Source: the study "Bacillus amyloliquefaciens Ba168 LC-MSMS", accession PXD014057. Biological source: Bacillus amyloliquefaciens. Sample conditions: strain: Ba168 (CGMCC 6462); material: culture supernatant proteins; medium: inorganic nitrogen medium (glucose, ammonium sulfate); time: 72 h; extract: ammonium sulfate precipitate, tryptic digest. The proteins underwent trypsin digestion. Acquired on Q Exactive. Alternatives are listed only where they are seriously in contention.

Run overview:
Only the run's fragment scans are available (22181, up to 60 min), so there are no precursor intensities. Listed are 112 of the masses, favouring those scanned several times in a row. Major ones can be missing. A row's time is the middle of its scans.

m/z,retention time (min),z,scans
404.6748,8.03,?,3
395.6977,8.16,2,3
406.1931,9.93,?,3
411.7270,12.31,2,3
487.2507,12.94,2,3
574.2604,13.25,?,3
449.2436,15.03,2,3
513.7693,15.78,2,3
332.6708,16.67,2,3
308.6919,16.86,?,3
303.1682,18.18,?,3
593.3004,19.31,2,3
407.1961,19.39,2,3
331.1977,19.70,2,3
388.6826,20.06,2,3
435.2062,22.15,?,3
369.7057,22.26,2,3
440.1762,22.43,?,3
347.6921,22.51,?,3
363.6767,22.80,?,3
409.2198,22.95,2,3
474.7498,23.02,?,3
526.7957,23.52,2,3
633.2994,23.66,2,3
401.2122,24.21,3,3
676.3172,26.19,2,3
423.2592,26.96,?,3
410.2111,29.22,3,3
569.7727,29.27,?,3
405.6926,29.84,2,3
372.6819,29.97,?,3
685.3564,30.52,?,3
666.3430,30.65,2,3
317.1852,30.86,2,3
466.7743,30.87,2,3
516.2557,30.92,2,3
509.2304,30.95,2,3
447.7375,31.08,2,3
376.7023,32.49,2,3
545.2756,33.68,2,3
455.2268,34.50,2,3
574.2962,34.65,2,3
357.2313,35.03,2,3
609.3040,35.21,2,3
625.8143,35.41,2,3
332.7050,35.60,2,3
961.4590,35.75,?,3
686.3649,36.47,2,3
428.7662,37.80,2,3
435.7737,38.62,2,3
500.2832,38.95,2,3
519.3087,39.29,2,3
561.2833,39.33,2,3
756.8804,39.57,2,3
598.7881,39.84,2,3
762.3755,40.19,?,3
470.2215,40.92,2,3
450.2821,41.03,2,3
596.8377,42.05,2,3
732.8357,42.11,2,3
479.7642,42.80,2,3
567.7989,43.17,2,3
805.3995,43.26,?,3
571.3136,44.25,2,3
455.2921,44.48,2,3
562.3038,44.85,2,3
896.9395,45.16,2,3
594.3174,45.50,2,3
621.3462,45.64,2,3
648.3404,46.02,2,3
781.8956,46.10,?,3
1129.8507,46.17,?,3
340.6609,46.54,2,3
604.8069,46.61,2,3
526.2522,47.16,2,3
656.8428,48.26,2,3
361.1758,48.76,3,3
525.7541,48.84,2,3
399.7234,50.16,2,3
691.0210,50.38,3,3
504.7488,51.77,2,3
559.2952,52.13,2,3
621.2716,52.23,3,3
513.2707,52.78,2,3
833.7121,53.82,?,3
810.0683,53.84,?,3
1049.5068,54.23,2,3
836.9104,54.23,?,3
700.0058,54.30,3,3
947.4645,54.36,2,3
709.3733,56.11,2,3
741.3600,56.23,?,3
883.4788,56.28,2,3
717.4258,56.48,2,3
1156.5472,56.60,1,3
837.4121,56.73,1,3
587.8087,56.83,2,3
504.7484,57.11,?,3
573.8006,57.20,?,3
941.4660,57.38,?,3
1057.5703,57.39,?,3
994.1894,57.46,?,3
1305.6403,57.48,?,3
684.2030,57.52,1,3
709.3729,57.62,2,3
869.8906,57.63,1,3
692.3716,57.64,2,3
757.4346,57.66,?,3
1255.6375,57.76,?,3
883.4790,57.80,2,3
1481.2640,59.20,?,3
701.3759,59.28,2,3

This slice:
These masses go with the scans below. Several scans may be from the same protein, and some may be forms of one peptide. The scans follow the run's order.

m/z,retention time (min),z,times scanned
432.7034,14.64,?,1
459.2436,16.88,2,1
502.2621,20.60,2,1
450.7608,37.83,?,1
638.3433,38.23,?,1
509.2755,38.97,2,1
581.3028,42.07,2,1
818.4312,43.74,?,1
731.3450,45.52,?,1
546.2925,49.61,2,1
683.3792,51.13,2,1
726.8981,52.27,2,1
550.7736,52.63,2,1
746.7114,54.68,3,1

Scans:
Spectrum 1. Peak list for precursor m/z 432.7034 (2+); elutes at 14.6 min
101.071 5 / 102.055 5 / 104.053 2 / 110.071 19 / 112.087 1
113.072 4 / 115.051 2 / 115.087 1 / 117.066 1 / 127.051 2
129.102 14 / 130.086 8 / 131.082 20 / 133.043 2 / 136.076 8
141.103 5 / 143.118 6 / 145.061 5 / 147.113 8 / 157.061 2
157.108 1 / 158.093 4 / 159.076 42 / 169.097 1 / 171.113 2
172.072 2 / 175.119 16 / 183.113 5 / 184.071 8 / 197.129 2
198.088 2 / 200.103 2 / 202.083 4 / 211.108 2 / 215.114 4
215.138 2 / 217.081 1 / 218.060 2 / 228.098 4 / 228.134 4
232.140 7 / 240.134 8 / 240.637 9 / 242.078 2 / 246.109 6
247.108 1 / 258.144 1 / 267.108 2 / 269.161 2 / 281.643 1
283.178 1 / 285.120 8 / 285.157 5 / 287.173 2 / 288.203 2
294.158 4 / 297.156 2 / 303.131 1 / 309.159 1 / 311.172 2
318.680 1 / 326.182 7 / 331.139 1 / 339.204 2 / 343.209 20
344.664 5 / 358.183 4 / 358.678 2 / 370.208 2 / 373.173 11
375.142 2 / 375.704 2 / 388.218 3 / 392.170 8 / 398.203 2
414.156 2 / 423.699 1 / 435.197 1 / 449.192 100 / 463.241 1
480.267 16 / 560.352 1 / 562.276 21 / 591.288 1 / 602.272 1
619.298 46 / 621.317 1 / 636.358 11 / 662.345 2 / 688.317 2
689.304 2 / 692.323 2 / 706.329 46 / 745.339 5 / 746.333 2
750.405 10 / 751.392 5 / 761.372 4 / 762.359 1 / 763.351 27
Marked peaks:
112.087  Imm-R-NH3
117.066  int. GS-CO
127.051  int. GS-H2O
131.082  a2
133.043  Imm-C(cam)
143.118  int. GL-CO
145.061  int. GS
157.108  y1-H2O
158.093  y1-NH3
159.076  b2
171.113  int. GL
175.119  y1
184.071  int. GSG-H2O
202.083  int. GSG
215.114  y2-NH3
218.060  int. GC[Carbamidomethyl]
228.098  b3-H2O
228.134  int. GLG
232.140  y2
240.134  int. SGL-H2O
246.109  b3
258.144  int. SGL
281.643  y5^2
285.120  b4-H2O
303.131  b4
344.664  y7-H2O^2
373.173  y8-H2O^2
375.142  y3-NH3
392.170  y3
398.203  b5-H2O
423.699  parent-H2O^2
449.192  y4
562.276  y5
602.272  y6-NH3
619.298  y6
688.317  y7-H2O
689.304  y7-NH3
706.329  y7
745.339  y8-H2O
763.351  y8
Rank 1: TGSGLGC[Carbamidomethyl]GR (0.99)

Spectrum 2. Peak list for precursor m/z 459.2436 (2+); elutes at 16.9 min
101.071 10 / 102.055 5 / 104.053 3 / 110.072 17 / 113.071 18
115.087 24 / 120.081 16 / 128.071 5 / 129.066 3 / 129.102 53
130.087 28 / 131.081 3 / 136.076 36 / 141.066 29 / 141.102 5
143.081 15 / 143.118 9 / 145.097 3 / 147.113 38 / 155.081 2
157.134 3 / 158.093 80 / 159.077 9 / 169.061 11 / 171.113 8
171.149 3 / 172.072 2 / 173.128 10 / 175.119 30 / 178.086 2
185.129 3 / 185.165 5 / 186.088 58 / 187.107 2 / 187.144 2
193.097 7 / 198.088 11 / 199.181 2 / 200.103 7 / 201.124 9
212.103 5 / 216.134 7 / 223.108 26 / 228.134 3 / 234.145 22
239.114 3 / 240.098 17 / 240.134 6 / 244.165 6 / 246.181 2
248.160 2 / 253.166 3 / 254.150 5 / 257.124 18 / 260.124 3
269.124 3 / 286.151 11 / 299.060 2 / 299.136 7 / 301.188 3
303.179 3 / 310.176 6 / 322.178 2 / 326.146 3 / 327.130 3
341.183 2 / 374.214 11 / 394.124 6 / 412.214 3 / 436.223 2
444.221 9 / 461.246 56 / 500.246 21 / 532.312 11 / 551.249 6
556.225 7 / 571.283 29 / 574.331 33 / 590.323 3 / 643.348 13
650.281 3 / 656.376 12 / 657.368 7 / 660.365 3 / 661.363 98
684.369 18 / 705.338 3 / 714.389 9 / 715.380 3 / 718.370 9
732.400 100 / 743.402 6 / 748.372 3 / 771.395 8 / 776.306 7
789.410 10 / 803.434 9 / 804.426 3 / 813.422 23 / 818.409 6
Marked peaks:
101.071  Imm-Q
115.087  int. AA-CO
131.081  int. AS-CO
141.066  int. AS-H2O
143.081  int. AA
158.093  a2
159.077  int. AS
169.061  b2-NH3
173.128  int. SL-CO
175.119  y1
186.088  b2
200.103  int. AQ
201.124  int. SL
239.114  b3-H2O
240.098  b3-NH3
257.124  b3
286.151  y2-NH3
303.179  y2
322.178  y6-H2O^2
326.146  b4-H2O
327.130  b4-NH3
374.214  y3
444.221  y4-NH3
461.246  y4
574.331  y5
643.348  y6-H2O
661.363  y6
714.389  y7-H2O
715.380  y7-NH3
732.400  y7
803.434  y8
Rank 1: NAASLSAQR (0.99)

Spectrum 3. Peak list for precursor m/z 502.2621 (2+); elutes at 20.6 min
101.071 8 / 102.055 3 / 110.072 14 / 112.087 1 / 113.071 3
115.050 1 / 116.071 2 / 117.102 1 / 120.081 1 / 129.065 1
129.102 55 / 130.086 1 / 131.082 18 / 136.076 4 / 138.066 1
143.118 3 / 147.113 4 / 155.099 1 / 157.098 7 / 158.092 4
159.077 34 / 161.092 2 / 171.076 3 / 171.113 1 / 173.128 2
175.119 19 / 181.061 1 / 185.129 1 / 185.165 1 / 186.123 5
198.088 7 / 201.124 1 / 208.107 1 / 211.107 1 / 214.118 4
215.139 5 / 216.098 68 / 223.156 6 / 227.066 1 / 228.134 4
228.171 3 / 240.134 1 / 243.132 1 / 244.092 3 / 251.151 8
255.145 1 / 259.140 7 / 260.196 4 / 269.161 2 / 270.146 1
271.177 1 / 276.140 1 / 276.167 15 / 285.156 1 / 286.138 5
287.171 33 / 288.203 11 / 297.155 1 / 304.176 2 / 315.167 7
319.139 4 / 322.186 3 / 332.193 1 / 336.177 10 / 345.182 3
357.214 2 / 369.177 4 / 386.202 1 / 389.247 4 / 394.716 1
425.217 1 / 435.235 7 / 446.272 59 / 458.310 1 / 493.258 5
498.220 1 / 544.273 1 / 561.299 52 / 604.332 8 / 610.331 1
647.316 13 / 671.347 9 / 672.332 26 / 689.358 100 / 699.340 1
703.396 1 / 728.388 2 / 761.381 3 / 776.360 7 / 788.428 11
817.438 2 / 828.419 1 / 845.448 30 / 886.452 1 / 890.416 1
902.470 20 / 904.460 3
Marked peaks:
101.071  Imm-Q
112.087  Imm-R-NH3
115.050  int. GG
129.102  int. GV-CO
131.082  a2
143.118  int. GI-CO
157.098  int. GV
158.092  y1-NH3
159.077  b2
171.113  int. GI
175.119  y1
198.088  b3-H2O
214.118  int. GGV
215.139  int. IT
216.098  b3
228.134  int. VQ
244.092  int. QD
259.140  y2-NH3
276.167  y2
285.156  int. GVQ
286.138  int. DGI
287.171  a4
297.155  b4-H2O
315.167  b4
336.177  y6-H2O^2
345.182  y6^2
386.202  y7-NH3^2
389.247  y3
394.716  y7^2
425.217  b5-H2O
446.272  y4
493.258  parent-H2O^2
544.273  y5-NH3
561.299  y5
671.347  y6-H2O
672.332  y6-NH3
689.358  y6
788.428  y7
828.419  y8-NH3
845.448  y8
902.470  y9
Rank 1: TGGVQDGITR (0.99)

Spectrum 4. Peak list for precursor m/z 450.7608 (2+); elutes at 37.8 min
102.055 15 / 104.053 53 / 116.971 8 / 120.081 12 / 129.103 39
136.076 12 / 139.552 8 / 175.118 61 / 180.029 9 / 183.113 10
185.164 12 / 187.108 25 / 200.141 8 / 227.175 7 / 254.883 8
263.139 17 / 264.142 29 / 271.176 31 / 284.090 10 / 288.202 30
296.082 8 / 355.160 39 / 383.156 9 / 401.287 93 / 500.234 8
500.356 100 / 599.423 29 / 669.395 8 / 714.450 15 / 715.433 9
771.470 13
Marked peaks:
102.055  a1
175.118  y1
227.175  int. II
271.176  y2-NH3
284.090  b3-H2O
288.202  y2
383.156  b4-H2O
401.287  y3
500.234  b5
500.356  y4
599.423  y5
714.450  y6
771.470  y7
Rank 1: EGDVVIIR (0.99)

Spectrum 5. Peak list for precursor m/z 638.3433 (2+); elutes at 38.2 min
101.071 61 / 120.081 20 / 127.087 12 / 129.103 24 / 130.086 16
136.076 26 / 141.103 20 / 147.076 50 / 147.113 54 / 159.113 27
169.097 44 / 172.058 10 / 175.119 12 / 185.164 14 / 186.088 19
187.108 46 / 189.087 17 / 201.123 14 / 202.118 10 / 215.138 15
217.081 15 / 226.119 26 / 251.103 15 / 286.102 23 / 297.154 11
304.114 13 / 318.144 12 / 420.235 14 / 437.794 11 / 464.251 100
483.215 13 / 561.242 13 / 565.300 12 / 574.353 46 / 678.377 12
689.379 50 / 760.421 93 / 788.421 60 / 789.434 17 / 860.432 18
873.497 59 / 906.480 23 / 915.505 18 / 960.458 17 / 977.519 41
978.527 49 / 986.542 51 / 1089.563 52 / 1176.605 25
Marked peaks:
129.103  y1-H2O
130.086  y1-NH3
147.113  y1
159.113  a2
169.097  b2-H2O
187.108  b2
286.102  int. SSE-H2O
304.114  int. SSE
574.353  y6
689.379  y7
760.421  y8
873.497  y9
1089.563  y11
1176.605  y12
Rank 1: VSSELADGGTVIK (0.99)

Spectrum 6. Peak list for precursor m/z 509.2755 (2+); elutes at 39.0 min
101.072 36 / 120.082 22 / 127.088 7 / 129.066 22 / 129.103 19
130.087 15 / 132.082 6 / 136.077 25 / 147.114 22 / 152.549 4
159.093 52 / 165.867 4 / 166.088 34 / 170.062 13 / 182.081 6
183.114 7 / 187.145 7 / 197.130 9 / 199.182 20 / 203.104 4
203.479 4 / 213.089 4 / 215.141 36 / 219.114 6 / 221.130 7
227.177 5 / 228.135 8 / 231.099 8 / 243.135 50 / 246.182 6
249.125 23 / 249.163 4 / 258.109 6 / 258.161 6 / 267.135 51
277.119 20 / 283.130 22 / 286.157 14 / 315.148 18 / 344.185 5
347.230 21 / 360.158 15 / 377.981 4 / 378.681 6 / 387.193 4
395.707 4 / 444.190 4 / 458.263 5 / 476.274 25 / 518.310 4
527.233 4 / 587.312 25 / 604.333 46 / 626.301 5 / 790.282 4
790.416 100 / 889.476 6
Marked peaks:
101.072  a2
129.066  b2
129.103  y1-H2O
130.087  y1-NH3
147.114  y1
159.093  Imm-W
203.104  int. ET-CO
213.089  int. ET-H2O
228.135  b3
231.099  int. ET
246.182  y2
258.109  int. QE
258.161  int. VW-CO
286.157  int. VW
315.148  int. WQ
347.230  y3
387.193  y6-NH3^2
395.707  y6^2
444.190  int. WQE
458.263  y4-H2O
476.274  y4
587.312  y5-NH3
604.333  y5
790.416  y6
889.476  y7
Rank 1: GAVWQETVK (0.90)

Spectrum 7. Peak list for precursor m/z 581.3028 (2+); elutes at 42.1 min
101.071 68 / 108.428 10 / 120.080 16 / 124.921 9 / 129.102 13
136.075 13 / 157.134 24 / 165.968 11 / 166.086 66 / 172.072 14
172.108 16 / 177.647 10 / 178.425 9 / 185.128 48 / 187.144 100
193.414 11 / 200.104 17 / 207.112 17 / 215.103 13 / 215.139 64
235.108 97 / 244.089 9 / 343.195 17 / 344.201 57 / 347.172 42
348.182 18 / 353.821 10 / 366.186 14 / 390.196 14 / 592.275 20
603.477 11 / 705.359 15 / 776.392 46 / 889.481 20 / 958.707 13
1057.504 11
Marked peaks:
129.102  y1-H2O
172.072  b2
390.196  y4
592.275  y6
705.359  y7
776.392  y8
889.481  y9
Rank 1: NGTLAIMAGGEK (0.90)

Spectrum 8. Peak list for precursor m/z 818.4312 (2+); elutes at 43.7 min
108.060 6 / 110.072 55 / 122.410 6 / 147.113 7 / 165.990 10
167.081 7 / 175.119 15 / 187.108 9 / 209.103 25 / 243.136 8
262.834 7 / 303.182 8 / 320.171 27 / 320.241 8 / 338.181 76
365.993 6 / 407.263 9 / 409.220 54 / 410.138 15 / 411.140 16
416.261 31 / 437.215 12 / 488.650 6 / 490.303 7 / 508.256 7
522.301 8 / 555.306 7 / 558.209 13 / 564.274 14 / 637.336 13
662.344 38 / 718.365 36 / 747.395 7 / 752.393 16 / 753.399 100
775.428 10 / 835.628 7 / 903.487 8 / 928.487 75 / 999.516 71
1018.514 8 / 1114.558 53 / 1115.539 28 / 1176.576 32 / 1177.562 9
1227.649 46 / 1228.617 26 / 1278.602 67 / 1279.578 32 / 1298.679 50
Marked peaks:
110.072  Imm-H
175.119  y1
187.108  int. VS
209.103  int. HA
303.182  y3
320.171  b3-H2O
338.181  b3
409.220  b4
416.261  y4
437.215  int. HALD
522.301  b5
637.336  b6
718.365  y15^2
928.487  y10
999.516  y11
1114.558  y12
1227.649  y13
1298.679  y14
Rank 1: SIHALDAPVSGGDIGAR (0.90)

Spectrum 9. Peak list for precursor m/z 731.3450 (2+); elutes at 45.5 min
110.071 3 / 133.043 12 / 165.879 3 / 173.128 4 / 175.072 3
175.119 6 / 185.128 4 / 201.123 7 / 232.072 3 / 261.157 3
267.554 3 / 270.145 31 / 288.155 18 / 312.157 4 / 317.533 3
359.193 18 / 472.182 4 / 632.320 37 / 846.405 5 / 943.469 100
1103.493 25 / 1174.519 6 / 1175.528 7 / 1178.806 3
Marked peaks:
133.043  Imm-C(cam)
173.128  int. SL-CO
175.072  b2
175.119  y1
185.128  int. LA
201.123  int. SL
270.145  b3-H2O
288.155  b3
312.157  int. PDV
359.193  b4
472.182  int. C[Carbamidomethyl]PDV
632.320  y5
846.405  y7
943.469  y8
1103.493  y9
1174.519  y10
1175.528  y10 M+1
Rank 1: SSLAC[Carbamidomethyl]PDVPLC[Carbamidomethyl]SR (0.99)

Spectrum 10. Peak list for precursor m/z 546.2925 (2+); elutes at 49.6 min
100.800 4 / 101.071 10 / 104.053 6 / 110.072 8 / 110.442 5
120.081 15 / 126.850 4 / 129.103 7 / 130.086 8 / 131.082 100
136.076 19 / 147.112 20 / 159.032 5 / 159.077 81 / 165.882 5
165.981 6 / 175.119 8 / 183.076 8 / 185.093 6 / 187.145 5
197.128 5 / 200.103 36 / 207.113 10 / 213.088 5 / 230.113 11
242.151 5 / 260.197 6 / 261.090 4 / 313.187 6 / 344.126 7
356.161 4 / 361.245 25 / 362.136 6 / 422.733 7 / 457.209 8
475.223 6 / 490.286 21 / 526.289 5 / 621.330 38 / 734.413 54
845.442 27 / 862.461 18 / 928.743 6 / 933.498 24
Marked peaks:
101.071  Imm-Q
104.053  Imm-M
129.103  y1-H2O
130.086  y1-NH3
131.082  a2
147.112  y1
159.077  b2
200.103  int. AQ
230.113  b3
242.151  int. QL
260.197  y2
261.090  int. ME
313.187  int. AQL
344.126  int. MET-H2O
361.245  y3
362.136  int. MET
422.733  y7-H2O^2
475.223  int. LMET
490.286  y4
621.330  y5
734.413  y6
845.442  y7-NH3
862.461  y7
933.498  y8
Rank 1: SAAQLMETIK (0.99)

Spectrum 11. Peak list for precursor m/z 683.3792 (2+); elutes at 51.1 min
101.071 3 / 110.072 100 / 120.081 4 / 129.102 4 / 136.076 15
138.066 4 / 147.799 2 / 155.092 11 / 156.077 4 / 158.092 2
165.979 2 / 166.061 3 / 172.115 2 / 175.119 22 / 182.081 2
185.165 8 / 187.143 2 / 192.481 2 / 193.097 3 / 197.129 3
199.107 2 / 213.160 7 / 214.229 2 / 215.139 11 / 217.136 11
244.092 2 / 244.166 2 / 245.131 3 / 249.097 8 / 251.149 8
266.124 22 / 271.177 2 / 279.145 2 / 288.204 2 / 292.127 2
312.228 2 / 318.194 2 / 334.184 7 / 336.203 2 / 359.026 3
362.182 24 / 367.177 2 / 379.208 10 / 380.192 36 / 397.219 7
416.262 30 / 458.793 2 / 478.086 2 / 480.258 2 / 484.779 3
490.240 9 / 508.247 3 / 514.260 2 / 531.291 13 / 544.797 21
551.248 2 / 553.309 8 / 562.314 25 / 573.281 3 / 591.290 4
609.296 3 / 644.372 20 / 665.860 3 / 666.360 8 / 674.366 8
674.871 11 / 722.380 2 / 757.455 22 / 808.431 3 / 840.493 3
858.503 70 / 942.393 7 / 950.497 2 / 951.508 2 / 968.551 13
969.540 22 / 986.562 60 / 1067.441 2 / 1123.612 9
Marked peaks:
101.071  Imm-Q
110.072  Imm-H
158.092  y1-NH3
175.119  y1
215.139  a2
244.092  int. DQ
251.149  int. LH
266.124  int. HQ
271.177  y2-NH3
288.204  y2
362.182  b3-H2O
379.208  int. LHQ
380.192  b3
416.262  y3
480.258  a4
484.779  y8-H2O^2
490.240  b4-H2O
508.247  b4
514.260  y4-NH3
531.291  y4
553.309  y9-H2O^2
562.314  y9^2
591.290  b5-H2O
609.296  b5
644.372  y5
674.366  parent-H2O^2
674.871  parent-NH3^2
722.380  b6
757.455  y6
840.493  y7-H2O
858.503  y7
950.497  b8
951.508  b8 M+1
968.551  y8-H2O
969.540  y8-NH3
986.562  y8
1123.612  y9
Rank 1: ELHQTLLDQIR (0.99)

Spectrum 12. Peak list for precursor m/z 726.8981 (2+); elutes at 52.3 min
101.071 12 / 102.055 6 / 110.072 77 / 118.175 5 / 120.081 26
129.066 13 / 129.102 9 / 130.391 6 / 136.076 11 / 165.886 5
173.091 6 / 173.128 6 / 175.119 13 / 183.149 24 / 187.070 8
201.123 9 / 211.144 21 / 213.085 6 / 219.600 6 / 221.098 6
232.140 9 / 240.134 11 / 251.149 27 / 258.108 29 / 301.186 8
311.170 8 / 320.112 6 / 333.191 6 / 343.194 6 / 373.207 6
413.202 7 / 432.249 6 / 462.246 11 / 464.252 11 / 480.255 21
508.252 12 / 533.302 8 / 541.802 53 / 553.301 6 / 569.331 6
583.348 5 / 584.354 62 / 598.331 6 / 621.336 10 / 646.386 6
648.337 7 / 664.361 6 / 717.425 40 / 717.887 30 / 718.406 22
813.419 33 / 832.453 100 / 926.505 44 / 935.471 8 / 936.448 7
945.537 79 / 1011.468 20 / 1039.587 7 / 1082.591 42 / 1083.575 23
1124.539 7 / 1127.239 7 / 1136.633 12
Marked peaks:
101.071  int. GA-CO
102.055  a1
110.072  Imm-H
129.066  int. GA
173.128  int. TV-CO
175.119  y1
187.070  b2
201.123  int. TV
232.140  y2
251.149  int. LH
258.108  b3
333.191  y3
480.255  a5
508.252  b5
533.302  y5
541.802  y10^2
621.336  b6
646.386  y6
717.425  y7
717.887  parent-H2O^2
832.453  y8
945.537  y9
1082.591  y10
Rank 1: EGALHLDALTVTGR (0.90)

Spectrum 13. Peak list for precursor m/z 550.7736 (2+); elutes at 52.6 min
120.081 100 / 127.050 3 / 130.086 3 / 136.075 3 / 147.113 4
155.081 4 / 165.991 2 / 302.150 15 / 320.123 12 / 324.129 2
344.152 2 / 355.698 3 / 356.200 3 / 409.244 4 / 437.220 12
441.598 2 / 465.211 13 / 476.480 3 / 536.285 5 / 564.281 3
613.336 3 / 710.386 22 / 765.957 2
Marked peaks:
120.081  Imm-F
130.086  y1-NH3
136.075  Imm-Y
147.113  y1
155.081  int. PG
302.150  int. PGF
320.123  b3
355.698  y6^2
409.244  y3
465.211  int. PGFY
564.281  int. PGFYV
613.336  y5
710.386  y6
Rank 1: GDFAPGFYVK (0.85)

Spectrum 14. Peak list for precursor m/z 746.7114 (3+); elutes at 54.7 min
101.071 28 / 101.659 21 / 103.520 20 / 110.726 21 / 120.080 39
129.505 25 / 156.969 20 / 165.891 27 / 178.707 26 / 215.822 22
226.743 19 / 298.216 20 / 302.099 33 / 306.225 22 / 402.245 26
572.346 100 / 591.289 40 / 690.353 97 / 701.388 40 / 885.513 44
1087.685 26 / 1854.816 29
Marked peaks:
101.071  Imm-Q
120.080  Imm-F
402.245  y3
572.346  y5
591.289  b6
690.353  b7
701.388  y6
885.513  y8
Rank 1: HEGPAVVFDSQDAALEGIINR (0.90)

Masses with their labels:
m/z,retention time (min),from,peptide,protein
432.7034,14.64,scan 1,TGSGLGC[Carbamidomethyl]GR,ctaA
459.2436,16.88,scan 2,NAASLSAQR,fliF
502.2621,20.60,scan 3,TGGVQDGITR,ilvD
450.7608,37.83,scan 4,EGDVVIIR,ilvD
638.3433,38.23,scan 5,VSSELADGGTVIK,fliF
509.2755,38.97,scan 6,GAVWQETVK,NAD(P)-dependent oxidoreductase (A0AAP3YEB6)
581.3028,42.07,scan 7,NGTLAIMAGGEK,NAD(P)-dependent oxidoreductase (A0AAP3YEB6)
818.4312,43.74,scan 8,SIHALDAPVSGGDIGAR,NAD(P)-dependent oxidoreductase (A0AAP3YEB6)
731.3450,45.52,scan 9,SSLAC[Carbamidomethyl]PDVPLC[Carbamidomethyl]SR,ctaA
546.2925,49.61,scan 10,SAAQLMETIK,ilvD
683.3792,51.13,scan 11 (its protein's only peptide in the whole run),ELHQTLLDQIR,yktc1 (rests on one peptide)
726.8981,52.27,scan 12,EGALHLDALTVTGR,ilvD
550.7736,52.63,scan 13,GDFAPGFYVK,NAD(P)-dependent oxidoreductase (A0AAP3YEB6)
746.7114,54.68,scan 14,HEGPAVVFDSQDAALEGIINR,ilvD

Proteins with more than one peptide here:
- Scans 1 and 9: 2 peptides of Heme A synthase (ctaA, A0AAP7NBB0). These scans cover residues 29-37 and 187-199 of its 308 residues.
- Scans 2 and 5: 2 peptides of Flagellar M-ring protein (fliF, A0AAP3YF78). These scans cover residues 74-86 and 382-390 of its 536 residues.
- Scans 3, 4, 10, 12 and 14: 5 peptides of Dihydroxy-acid dehydratase (ilvD, A0A9Q3LCX5). These scans cover residues 235-244, 335-348, 394-424 and 428-435 of its 558 residues.
- Scans 6, 7, 8 and 13: 4 peptides of NAD(P)-dependent oxidoreductase (PV946_09450, A0AAP3YEB6). These scans cover residues 45-53, 114-142 and 227-236 of its 288 residues.